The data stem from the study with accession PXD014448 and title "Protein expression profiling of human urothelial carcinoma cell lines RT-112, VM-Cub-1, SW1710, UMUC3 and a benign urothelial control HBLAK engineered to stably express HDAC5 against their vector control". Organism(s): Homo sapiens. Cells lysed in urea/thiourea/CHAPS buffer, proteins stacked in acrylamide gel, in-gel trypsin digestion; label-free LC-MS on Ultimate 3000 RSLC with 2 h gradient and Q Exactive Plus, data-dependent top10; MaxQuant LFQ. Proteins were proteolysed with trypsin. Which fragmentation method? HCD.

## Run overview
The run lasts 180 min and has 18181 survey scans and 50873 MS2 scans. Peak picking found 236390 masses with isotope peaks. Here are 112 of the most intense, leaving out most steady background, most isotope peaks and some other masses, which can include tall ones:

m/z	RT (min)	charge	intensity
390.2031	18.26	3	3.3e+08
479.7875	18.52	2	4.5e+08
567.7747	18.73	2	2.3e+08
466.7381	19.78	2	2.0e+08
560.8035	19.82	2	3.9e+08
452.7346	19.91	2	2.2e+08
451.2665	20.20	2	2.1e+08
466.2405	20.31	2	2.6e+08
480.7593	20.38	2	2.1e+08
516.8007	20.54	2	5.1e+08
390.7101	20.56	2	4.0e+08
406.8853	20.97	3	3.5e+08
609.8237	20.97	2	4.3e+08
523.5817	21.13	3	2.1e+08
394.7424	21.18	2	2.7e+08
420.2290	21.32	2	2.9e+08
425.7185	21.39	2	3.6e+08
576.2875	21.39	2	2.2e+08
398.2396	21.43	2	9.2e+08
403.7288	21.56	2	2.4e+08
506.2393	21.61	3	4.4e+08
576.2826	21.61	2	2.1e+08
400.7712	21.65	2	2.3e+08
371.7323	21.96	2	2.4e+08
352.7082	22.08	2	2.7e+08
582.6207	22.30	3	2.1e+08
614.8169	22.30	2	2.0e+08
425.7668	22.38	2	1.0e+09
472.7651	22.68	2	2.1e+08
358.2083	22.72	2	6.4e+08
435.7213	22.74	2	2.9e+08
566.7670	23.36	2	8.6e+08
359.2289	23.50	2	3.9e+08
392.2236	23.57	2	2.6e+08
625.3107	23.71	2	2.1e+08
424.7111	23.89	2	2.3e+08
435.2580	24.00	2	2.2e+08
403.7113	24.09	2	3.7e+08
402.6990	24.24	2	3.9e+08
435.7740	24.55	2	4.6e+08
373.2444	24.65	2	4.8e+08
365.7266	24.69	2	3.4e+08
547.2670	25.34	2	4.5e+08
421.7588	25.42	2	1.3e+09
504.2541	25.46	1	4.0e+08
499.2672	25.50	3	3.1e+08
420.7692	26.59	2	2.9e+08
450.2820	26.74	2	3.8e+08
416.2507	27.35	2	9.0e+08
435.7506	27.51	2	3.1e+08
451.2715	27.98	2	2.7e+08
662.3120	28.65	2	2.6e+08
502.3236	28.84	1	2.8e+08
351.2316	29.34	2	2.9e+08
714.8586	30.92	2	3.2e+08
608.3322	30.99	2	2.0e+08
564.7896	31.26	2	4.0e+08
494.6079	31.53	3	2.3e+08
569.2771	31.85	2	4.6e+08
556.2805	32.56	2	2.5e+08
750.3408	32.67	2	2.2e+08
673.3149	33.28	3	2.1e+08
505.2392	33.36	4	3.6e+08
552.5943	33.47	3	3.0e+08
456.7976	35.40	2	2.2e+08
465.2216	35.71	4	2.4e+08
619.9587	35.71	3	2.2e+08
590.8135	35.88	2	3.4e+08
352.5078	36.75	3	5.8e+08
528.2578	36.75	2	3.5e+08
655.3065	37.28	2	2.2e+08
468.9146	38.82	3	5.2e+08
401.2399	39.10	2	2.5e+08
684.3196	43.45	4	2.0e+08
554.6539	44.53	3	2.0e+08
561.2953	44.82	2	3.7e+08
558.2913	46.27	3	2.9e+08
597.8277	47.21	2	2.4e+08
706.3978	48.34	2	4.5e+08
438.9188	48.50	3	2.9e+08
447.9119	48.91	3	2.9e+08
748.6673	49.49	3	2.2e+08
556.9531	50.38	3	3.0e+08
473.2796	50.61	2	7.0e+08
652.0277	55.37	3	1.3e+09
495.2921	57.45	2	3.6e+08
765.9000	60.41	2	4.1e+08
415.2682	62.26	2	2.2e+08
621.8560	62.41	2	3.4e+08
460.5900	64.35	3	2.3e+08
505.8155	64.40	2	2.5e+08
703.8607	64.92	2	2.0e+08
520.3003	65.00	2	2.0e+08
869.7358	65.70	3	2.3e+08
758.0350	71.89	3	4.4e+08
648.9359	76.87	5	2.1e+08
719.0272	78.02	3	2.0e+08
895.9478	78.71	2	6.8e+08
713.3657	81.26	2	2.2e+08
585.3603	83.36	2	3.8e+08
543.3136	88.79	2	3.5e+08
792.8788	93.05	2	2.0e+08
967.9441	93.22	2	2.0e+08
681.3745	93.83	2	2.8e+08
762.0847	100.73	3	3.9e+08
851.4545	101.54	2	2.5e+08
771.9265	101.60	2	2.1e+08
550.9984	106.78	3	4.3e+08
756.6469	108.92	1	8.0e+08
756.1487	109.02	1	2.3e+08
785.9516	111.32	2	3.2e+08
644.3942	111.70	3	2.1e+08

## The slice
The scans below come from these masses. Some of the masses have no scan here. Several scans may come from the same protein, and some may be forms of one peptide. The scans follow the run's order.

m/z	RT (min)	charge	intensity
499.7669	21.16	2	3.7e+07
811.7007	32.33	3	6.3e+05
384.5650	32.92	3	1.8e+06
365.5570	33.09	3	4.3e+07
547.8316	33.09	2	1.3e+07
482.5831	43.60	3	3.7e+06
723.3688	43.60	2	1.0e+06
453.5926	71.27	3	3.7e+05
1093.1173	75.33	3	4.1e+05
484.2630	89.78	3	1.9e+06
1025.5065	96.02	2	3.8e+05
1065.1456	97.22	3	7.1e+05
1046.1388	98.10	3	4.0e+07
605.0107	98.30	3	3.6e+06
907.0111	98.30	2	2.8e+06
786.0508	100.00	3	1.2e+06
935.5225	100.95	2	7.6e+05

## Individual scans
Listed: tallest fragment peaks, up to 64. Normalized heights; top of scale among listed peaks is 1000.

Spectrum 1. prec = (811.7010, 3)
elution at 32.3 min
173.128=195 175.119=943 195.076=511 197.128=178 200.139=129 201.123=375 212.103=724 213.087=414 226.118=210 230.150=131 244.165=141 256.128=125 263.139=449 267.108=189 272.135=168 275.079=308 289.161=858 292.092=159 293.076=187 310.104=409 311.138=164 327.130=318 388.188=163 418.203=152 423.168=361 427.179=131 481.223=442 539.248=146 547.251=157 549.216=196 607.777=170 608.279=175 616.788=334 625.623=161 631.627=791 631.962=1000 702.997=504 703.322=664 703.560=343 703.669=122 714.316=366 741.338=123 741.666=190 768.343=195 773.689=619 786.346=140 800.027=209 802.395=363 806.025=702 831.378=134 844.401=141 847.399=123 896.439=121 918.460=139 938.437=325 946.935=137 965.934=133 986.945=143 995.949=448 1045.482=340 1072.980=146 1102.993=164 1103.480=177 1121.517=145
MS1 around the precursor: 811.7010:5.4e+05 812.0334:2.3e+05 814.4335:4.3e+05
Peak annotations: 175.12 = y1, 289.16 = y2, 418.20 = y3, 547.25 = y4, 481.22 = y7++, 616.79 = y9++, 946.94 = y15++, 703.00 = y17+++, 741.34 = y18+++, 773.69 = y19+++, 212.10 = b2, 327.13 = b3, 1072.98 = b18++, 272.14 = y2-NH3, 607.78 = y9-H2O++, 608.28 = y9-NH3++, 714.32 = y11-NH3++, 844.40 = y13-NH3++, 938.44 = y15-NH3++, 995.95 = y16-NH3++, 1045.48 = y17-NH3++, 1102.99 = y18-NH3++, 195.08 = b2-NH3, 310.10 = b3-NH3, 806.03 = parent-NH3+++, 213.09 = internal PD, 427.18 = internal PDVD, 741.67 = y18+++ M+1
Best candidate: NPDVDTSFLPDRDREEEENR
How sure: fairly high
Source protein: Protein FAM50A (FAM50A, Q14320) (or a close relative)

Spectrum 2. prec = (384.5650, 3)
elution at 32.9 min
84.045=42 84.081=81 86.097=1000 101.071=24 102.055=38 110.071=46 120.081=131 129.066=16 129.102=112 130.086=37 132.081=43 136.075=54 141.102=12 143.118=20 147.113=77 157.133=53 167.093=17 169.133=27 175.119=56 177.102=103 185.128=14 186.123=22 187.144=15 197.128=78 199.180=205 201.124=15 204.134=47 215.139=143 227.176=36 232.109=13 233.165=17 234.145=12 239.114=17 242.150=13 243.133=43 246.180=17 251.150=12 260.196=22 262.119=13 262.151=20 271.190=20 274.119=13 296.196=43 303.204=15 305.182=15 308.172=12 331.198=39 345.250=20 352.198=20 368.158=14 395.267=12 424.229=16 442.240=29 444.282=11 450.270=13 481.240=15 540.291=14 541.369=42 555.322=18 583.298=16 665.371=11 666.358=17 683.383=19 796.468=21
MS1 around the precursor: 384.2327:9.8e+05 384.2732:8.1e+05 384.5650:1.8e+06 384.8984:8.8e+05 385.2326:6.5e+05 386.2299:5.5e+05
Peak annotations: 147.11 = y1, 442.24 = y3, 555.32 = y4, 683.38 = y5, 796.47 = y6, 243.13 = b2, 129.10 = y1-H2O, 130.09 = y1-NH3, 424.23 = y3-H2O, 665.37 = y5-H2O, 666.36 = y5-NH3, 215.14 = a2, 199.18 = internal IL-CO, 227.18 = internal IL, 242.15 = internal LQ, 308.17 = internal IH[Carbamidomethyl], 84.05 = imm E-H2O, 84.08 = imm K-NH3, 86.10 = imm L/I, 101.07 = imm Q, 102.06 = imm E, 110.07 = imm H
Best candidate: LEILQIH[Carbamidomethyl]TK
How sure: low
Source protein: Transitional endoplasmic reticulum ATPase (VCP, P55072), if the peptide is right

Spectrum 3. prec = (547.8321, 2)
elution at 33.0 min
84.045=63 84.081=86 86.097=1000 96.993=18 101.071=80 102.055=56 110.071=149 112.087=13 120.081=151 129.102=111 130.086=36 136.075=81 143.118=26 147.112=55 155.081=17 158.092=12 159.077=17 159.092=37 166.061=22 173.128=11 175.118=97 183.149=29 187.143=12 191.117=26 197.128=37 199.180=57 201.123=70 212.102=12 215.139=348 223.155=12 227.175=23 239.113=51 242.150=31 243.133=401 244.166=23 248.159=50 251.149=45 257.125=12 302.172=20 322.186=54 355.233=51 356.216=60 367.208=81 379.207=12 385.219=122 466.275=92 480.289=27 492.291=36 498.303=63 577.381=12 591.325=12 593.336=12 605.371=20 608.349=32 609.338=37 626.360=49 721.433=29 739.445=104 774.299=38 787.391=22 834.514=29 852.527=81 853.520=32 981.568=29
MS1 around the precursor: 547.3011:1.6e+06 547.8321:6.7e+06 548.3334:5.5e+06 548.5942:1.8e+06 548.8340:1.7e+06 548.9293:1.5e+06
Peak annotations: 147.11 = y1, 248.16 = y2, 385.22 = y3, 498.30 = y4, 626.36 = y5, 739.45 = y6, 852.53 = y7, 981.57 = y8, 243.13 = b2, 356.22 = b3, 129.10 = y1-H2O, 130.09 = y1-NH3, 367.21 = y3-H2O, 480.29 = y4-H2O, 608.35 = y5-H2O, 609.34 = y5-NH3, 721.43 = y6-H2O, 834.51 = y7-H2O, 215.14 = a2, 199.18 = internal IL-CO, 223.16 = internal IH-CO, 227.18 = internal IL, 239.11 = internal HT, 242.15 = internal LQ, 251.15 = internal IH, 355.23 = internal ILQ, 379.21 = internal QIH, 492.29 = internal LQIH, 84.05 = imm E-H2O, 84.08 = imm K-NH3, 86.10 = imm L/I, 101.07 = imm Q, 102.06 = imm E, 110.07 = imm H
Best candidate: LEILQIHTK
How sure: high
Source protein: Transitional endoplasmic reticulum ATPase (VCP, P55072)

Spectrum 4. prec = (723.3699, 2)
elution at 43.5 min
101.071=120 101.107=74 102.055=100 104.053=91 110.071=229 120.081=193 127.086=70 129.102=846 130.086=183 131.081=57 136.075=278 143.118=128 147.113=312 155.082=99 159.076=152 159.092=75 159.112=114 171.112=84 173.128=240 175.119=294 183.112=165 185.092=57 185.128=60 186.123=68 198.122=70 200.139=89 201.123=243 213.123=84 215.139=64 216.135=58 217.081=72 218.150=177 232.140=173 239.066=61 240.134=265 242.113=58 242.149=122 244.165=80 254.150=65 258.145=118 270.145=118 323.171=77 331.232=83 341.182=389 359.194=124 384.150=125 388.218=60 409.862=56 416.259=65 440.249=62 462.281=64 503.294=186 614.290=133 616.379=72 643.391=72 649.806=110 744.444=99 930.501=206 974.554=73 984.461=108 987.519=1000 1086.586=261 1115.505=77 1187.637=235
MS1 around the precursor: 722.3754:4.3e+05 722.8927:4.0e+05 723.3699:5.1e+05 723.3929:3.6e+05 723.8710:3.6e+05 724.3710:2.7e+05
Peak annotations: nothing assigned
Best candidate: not identified
Several fragments fit a peptide of similar m/z: ASVTVGGEQISAIGR, 2+, precursor 722.89. Ions: 159.08 = b2, 175.12 = y1, 232.14 = y2, 258.15 = b3, 359.19 = b4, 416.26 = y4, 503.29 = y5, 616.38 = y6, 930.50 = y9, 987.52 = y10, 1086.59 = y11, 1187.64 = y12

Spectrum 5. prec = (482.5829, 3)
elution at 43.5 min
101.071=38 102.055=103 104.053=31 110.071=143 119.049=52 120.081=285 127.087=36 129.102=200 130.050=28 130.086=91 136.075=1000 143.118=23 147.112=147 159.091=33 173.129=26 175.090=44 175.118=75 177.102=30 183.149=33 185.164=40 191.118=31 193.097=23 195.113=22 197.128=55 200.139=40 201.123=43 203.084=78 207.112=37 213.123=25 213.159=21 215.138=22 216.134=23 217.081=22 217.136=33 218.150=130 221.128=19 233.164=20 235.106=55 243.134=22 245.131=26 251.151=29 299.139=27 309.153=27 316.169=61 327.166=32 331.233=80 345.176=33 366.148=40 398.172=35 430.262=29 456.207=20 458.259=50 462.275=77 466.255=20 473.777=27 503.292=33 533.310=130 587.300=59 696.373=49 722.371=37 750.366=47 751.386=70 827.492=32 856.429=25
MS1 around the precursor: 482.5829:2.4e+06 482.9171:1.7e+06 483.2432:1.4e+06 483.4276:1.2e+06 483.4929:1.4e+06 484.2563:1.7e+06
Peak annotations: 147.11 = y1, 218.15 = y2, 331.23 = y3, 462.28 = y4, 533.31 = y5, 696.37 = y6, 216.13 = b2, 345.18 = b3, 458.26 = b4, 587.30 = b5, 750.37 = b6, 129.10 = y1-H2O, 130.09 = y1-NH3, 200.14 = y2-H2O, 201.12 = y2-NH3, 327.17 = b3-H2O, 430.26 = a4, 722.37 = a6, 175.09 = internal AM-CO, 203.08 = internal AM, 207.11 = internal YA-CO, 215.14 = internal EI-CO, 217.08 = internal SE, 217.14 = internal ML-CO, 235.11 = internal YA, 243.13 = internal EI, 245.13 = internal ML, 316.17 = internal AML, 366.15 = internal YAM, 398.17 = internal YYA, 102.06 = imm E, 104.05 = imm M, 136.08 = imm Y
Best candidate: KSEIEYYAMLAK
How sure: high
Source protein: Large ribosomal subunit protein eL30 (RPL30, P62888)

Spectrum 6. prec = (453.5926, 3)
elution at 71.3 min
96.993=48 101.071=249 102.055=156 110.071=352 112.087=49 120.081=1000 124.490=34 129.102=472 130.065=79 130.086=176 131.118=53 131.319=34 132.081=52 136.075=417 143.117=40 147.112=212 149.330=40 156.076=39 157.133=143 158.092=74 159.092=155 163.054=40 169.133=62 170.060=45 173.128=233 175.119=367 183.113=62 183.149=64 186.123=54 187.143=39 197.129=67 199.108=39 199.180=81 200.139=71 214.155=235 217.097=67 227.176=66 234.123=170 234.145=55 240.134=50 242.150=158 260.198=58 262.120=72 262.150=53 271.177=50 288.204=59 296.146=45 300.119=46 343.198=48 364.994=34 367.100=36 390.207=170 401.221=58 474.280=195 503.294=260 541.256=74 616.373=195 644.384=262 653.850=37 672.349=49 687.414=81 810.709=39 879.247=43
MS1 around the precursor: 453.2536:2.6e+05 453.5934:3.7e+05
Peak annotations: 175.12 = y1, 262.15 = y2, 390.21 = y3, 503.29 = y4, 616.37 = y5, 687.41 = y6, 242.15 = b2, 343.20 = b3, 672.35 = b6, 158.09 = y1-NH3, 541.26 = b5-H2O, 101.07 = a1, 214.16 = a2, 102.06 = imm E, 112.09 = imm R-NH3
Best candidate: [Carbamidomethyl]-ALTSEIALLQSR
How sure: medium
Source protein: Dolichyl-diphosphooligosaccharide--protein glycosyltransferase subunit 1 (RPN1, P04843), if the peptide is right

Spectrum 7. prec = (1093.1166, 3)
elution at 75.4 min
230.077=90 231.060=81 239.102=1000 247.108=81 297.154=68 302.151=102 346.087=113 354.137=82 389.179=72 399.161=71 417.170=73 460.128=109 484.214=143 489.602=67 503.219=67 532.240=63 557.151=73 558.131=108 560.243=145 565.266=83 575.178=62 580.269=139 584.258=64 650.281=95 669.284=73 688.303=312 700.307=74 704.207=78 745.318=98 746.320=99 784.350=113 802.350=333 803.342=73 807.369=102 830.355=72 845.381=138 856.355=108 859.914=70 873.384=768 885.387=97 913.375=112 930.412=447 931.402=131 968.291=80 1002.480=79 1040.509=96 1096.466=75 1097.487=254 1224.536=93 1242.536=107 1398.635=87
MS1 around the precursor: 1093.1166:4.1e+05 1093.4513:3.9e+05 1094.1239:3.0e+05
Peak annotations: 239.10 = y2, 302.15 = b2, 389.18 = b3, 560.24 = b5, 688.30 = b6, 745.32 = b7, 802.35 = b8, 873.38 = b9, 930.41 = b10, 1242.54 = b13, 784.35 = b8-H2O, 856.36 = b9-NH3, 913.38 = b10-NH3, 1096.47 = b12-H2O, 1224.54 = b13-H2O, 230.08 = internal DN, 231.06 = internal DD, 346.09 = internal DDD, 460.13 = internal DNDD, 484.21 = internal PSGNQ
Best candidate: [Carbamidomethyl]-FPSGNQGGAGPSQGSGGGTGGSVYTEDNDDDLYG
How sure: low
Source protein: Transitional endoplasmic reticulum ATPase (VCP, P55072), if the peptide is right

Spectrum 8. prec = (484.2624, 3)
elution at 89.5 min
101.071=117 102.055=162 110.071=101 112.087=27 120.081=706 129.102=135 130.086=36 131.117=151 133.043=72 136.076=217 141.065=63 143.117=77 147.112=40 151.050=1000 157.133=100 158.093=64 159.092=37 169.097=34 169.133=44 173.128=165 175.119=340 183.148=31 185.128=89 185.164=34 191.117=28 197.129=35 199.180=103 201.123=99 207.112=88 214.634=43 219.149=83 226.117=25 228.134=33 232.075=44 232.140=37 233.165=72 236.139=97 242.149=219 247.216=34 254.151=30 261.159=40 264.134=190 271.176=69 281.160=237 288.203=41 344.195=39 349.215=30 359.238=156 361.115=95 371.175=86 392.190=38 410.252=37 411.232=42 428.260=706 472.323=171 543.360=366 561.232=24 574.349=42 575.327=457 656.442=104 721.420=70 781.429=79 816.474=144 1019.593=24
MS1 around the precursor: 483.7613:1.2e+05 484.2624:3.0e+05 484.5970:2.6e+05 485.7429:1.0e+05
Peak annotations: 175.12 = y1, 288.20 = y2, 359.24 = y3, 472.32 = y4, 543.36 = y5, 656.44 = y6, 1019.59 = y9, 201.12 = b2, 561.23 = b5, 158.09 = y1-NH3, 271.18 = y2-NH3, 173.13 = a2, 361.12 = internal C[Carbamidomethyl]AE, 102.06 = imm E, 112.09 = imm R-NH3, 133.04 = imm C(cam), 136.08 = imm Y
Best candidate: TVC[Carbamidomethyl]AEYAIALALR
How sure: high
Source protein: Exosome RNA helicase MTR4 (MTREX, P42285)

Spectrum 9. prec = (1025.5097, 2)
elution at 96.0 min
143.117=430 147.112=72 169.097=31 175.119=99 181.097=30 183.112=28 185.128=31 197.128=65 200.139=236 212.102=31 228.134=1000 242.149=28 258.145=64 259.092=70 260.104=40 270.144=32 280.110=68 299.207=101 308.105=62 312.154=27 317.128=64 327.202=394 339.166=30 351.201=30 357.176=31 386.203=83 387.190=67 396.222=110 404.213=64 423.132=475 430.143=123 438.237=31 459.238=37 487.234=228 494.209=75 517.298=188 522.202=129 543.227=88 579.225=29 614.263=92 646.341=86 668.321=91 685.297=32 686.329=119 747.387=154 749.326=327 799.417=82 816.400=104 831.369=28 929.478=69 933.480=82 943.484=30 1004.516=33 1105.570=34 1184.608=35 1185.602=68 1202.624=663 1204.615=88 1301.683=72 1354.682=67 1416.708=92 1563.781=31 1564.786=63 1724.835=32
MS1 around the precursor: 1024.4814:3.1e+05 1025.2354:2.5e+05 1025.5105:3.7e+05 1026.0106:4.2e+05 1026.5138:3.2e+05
Peak annotations: 147.11 = y1, 404.21 = y3, 517.30 = y4, 646.34 = y5, 747.39 = y6, 933.48 = y8, 1004.52 = y9, 1105.57 = y10, 1202.62 = y11, 1301.68 = y12, 1416.71 = y13, 1563.78 = y14, 228.13 = b2, 327.20 = b3, 487.23 = b4, 749.33 = b6, 258.15 = y2-H2O, 386.20 = y3-H2O, 387.19 = y3-NH3, 1184.61 = y11-H2O, 1185.60 = y11-NH3, 143.12 = a1, 200.14 = a2, 299.21 = a3, 459.24 = a4, 197.13 = internal VP, 242.15 = internal IQ, 260.10 = internal VC[Carbamidomethyl], 270.14 = internal PTA, 280.11 = internal C[Carbamidomethyl]F-CO, 308.11 = internal C[Carbamidomethyl]F, 312.15 = internal DVP, 317.13 = internal GVC[Carbamidomethyl], 357.18 = internal PTAS, 423.13 = internal C[Carbamidomethyl]FD, 522.20 = internal VC[Carbamidomethyl]FD
Best candidate: [Carbamidomethyl]-LGVC[Carbamidomethyl]FDVPTASVTEIQEK
How sure: medium
Source protein: Nucleolar RNA helicase 2 (DDX21, Q9NR30), if the peptide is right

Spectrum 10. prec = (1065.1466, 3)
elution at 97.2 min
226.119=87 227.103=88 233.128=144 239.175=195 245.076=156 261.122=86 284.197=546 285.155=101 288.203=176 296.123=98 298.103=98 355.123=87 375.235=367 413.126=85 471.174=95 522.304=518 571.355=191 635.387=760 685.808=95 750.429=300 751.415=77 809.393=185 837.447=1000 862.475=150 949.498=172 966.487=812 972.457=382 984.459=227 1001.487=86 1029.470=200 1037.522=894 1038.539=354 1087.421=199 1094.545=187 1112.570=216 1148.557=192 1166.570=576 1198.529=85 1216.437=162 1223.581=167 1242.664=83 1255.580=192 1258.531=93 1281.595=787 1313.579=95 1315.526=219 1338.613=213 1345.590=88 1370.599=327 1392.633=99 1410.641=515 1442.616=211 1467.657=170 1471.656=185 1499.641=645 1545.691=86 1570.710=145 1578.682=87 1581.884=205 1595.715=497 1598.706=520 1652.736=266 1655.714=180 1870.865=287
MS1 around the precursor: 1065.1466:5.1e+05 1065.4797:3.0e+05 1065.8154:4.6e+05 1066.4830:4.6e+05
Peak annotations: 288.20 = y2, 375.24 = y3, 522.30 = y4, 635.39 = y5, 837.45 = y7, 966.49 = y8, 1037.52 = y9, 1166.57 = y10, 1281.60 = y11, 1410.64 = y12, 1595.72 = y14, 284.20 = b3, 809.39 = b7, 972.46 = b8, 1255.58 = b10, 1370.60 = b11, 685.81 = b11++, 1499.64 = b12, 1598.71 = b13, 1655.71 = b14, 1148.56 = y10-H2O, 1392.63 = y12-H2O, 1578.68 = y14-NH3, 1471.66 = a12, 1570.71 = a13, 233.13 = internal YP-CO, 245.08 = internal DE, 261.12 = internal YP, 285.16 = internal VGQ, 413.13 = internal DC[Carbamidomethyl]H
Best candidate: ALVLDC[Carbamidomethyl]HYPE[Carbamidomethyl]DEVGQEDEAESDIFSIR
How sure: low
Alternative assignments: ALVLDC[Carbamidomethyl]HYPED[Carbamidomethyl]EVGQEDEAESDIFSIR (very low)
Source protein: Complement component 1 Q subcomponent-binding protein, mitochondrial (C1QBP, Q07021), if the peptide is right

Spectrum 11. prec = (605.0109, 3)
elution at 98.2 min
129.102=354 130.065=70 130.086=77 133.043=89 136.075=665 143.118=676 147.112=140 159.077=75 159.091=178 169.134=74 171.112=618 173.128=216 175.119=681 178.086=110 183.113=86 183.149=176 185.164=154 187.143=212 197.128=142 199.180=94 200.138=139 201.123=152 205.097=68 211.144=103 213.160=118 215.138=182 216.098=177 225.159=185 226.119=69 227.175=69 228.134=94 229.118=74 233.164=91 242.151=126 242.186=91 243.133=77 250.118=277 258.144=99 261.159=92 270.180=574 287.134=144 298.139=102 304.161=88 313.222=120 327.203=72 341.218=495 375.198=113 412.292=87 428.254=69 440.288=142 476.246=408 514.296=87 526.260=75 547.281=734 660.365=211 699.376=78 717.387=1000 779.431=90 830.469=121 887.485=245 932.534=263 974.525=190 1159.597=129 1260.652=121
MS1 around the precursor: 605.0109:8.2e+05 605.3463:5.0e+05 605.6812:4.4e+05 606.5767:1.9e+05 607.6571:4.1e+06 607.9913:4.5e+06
Peak annotations: 175.12 = y1, 304.16 = y2, 375.20 = y3, 476.25 = y4, 547.28 = y5, 660.37 = y6, 717.39 = y7, 830.47 = y8, 887.49 = y9, 974.53 = y10, 1159.60 = y13, 1260.65 = y14, 171.11 = b2, 270.18 = b3, 341.22 = b4, 440.29 = b5, 287.13 = y2-NH3, 699.38 = y7-H2O, 143.12 = a2, 242.19 = a3, 313.22 = a4, 412.29 = a5, 159.08 = internal TG, 185.16 = internal LV-CO, 187.14 = internal IT-CO, 197.13 = internal IT-H2O, 213.16 = internal LV, 215.14 = internal IT, 216.10 = internal TGG, 228.13 = internal GLG, 242.15 = internal GLA, 258.14 = internal SGL
Best candidate: GLVAVITGGASGLGLATAER
How sure: high
Source protein: 3-hydroxyacyl-CoA dehydrogenase type-2 (HSD17B10, Q99714)

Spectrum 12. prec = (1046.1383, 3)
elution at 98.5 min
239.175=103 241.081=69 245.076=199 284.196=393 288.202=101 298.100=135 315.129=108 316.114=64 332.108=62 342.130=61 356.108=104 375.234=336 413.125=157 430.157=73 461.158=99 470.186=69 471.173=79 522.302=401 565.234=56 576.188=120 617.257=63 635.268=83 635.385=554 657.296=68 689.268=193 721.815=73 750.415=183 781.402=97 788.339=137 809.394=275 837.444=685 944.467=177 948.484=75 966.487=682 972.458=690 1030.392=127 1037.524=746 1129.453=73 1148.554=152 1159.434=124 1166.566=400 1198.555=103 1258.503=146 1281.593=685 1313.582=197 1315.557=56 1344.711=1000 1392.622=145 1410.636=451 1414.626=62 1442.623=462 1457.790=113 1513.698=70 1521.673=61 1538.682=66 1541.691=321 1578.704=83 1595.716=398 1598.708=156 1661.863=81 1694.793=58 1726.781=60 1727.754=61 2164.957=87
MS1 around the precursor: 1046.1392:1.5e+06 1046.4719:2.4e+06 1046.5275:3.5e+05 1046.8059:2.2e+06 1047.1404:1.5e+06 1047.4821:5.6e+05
Peak annotations: 288.20 = y2, 375.23 = y3, 522.30 = y4, 635.39 = y5, 750.42 = y6, 837.44 = y7, 966.49 = y8, 1037.52 = y9, 1166.57 = y10, 1281.59 = y11, 1410.64 = y12, 1538.68 = y13, 1595.72 = y14, 1694.79 = y15, 2164.96 = y19, 284.20 = b3, 809.39 = b7, 972.46 = b8, 1198.56 = b10, 1313.58 = b11, 657.30 = b11++, 1442.62 = b12, 721.82 = b12++, 1541.69 = b13, 1598.71 = b14, 1726.78 = b15, 948.48 = y8-H2O, 1148.55 = y10-H2O, 1392.62 = y12-H2O, 1521.67 = y13-NH3, 781.40 = a7, 944.47 = a8, 1414.63 = a12, 1513.70 = a13, 245.08 = internal ED, 298.10 = internal DEA-H2O, 315.13 = internal GQE, 316.11 = internal DEA, 332.11 = internal ESD, 342.13 = internal PED, 413.13 = internal DC[Carbamidomethyl]H, 430.16 = internal GQED, 461.16 = internal C[Carbamidomethyl]HY, 471.17 = internal PEDE, 576.19 = internal DC[Carbamidomethyl]HY
Best candidate: ALVLDC[Carbamidomethyl]HYPEDEVGQEDEAESDIFSIR
How sure: high
Source protein: Complement component 1 Q subcomponent-binding protein, mitochondrial (C1QBP, Q07021)

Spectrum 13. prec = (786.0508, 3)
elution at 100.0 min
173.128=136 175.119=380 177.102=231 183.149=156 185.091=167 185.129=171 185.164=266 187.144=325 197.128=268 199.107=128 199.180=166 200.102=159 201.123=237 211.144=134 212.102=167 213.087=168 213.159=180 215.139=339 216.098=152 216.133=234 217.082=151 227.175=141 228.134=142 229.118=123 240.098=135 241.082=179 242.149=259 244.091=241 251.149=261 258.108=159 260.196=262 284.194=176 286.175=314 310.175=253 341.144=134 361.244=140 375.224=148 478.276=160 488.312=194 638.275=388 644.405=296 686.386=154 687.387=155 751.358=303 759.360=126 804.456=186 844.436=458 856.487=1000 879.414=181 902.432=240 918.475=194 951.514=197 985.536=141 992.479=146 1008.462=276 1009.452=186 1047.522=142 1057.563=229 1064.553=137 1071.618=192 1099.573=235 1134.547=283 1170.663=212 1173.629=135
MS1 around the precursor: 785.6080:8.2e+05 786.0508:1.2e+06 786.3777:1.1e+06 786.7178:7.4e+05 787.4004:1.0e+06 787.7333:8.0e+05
Peak annotations: 260.20 = y2, 375.22 = y3, 488.31 = y4, 918.48 = y8, 1047.52 = y9, 1134.55 = y10, 1008.46 = b9
Best candidate: WGGQEYSVTTLSEDDTVLDLK
How sure: fairly high
Source protein: Ubiquitin-like domain-containing CTD phosphatase 1 (UBLCP1, Q8WVY7)

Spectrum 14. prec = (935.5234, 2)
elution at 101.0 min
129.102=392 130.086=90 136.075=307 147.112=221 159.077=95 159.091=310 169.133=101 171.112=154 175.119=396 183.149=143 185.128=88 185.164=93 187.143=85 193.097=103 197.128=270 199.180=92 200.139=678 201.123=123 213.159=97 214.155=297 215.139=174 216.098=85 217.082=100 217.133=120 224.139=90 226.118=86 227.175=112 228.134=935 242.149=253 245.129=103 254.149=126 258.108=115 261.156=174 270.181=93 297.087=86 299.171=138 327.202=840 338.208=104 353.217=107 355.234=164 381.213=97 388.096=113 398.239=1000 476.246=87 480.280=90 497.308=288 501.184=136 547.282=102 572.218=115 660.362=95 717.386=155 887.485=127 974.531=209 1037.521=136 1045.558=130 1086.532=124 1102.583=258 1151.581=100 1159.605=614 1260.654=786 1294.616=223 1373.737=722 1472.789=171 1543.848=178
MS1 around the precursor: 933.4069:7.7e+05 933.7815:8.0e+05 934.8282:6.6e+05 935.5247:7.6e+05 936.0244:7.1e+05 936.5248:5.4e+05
Compared with scan 11, this peptide measures about 57.02 Da heavier. Recurring here: that scan's y4, y5, y6, y7, y9, y10, y13 and y14. Moved by the same mass: scan 11's b2 to 228.13, b3 to 327.20, b4 to 398.24, b5 to 497.31.
Peak annotations: 175.12 = y1, 476.25 = y4, 547.28 = y5, 660.36 = y6, 717.39 = y7, 887.49 = y9, 974.53 = y10, 1045.56 = y11, 1102.58 = y12, 1159.61 = y13, 1260.65 = y14, 1373.74 = y15, 1543.85 = y17, 228.13 = b2, 327.20 = b3, 398.24 = b4, 497.31 = b5, 200.14 = a2, 159.08 = internal TG, 171.11 = internal VA, 185.13 = internal LA, 185.16 = internal LV-CO, 187.14 = internal IT-CO, 197.13 = internal IT-H2O, 213.16 = internal LV, 215.14 = internal IT, 216.10 = internal TGG, 242.15 = internal GLA, 270.18 = internal VAV, 355.23 = internal LGLA
Best candidate: [Carbamidomethyl]-GLVAVITGGASGLGLATAER
How sure: medium
Source protein: 3-hydroxyacyl-CoA dehydrogenase type-2 (HSD17B10, Q99714), if the peptide is right

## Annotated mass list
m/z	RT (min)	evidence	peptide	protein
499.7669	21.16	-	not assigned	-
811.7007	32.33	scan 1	NPDVDTSFLPDRDREEEENR	FAM50A (or a close relative)
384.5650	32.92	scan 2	LEILQIH[Carbamidomethyl]TK (only a guess)	VCP, if the peptide is right
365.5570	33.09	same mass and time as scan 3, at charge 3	LEILQIHTK	VCP
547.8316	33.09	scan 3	LEILQIHTK	VCP
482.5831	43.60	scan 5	KSEIEYYAMLAK	RPL30
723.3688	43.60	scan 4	not assigned	-
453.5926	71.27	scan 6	[Carbamidomethyl]-ALTSEIALLQSR (uncertain)	RPN1, if the peptide is right
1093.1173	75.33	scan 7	[Carbamidomethyl]-FPSGNQGGAGPSQGSGGGTGGSVYTEDNDDDLYG (only a guess)	VCP, if the peptide is right
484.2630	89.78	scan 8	TVC[Carbamidomethyl]AEYAIALALR	MTREX
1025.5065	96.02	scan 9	[Carbamidomethyl]-LGVC[Carbamidomethyl]FDVPTASVTEIQEK (uncertain)	DDX21, if the peptide is right
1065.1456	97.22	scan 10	ALVLDC[Carbamidomethyl]HYPE[Carbamidomethyl]DEVGQEDEAESDIFSIR (uncertain)	C1QBP, if the peptide is right
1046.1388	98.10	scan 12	ALVLDC[Carbamidomethyl]HYPEDEVGQEDEAESDIFSIR	C1QBP
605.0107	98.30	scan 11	GLVAVITGGASGLGLATAER	HSD17B10
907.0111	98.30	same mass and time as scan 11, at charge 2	GLVAVITGGASGLGLATAER	HSD17B10
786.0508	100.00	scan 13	WGGQEYSVTTLSEDDTVLDLK	UBLCP1
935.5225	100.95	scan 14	[Carbamidomethyl]-GLVAVITGGASGLGLATAER (uncertain)	HSD17B10, if the peptide is right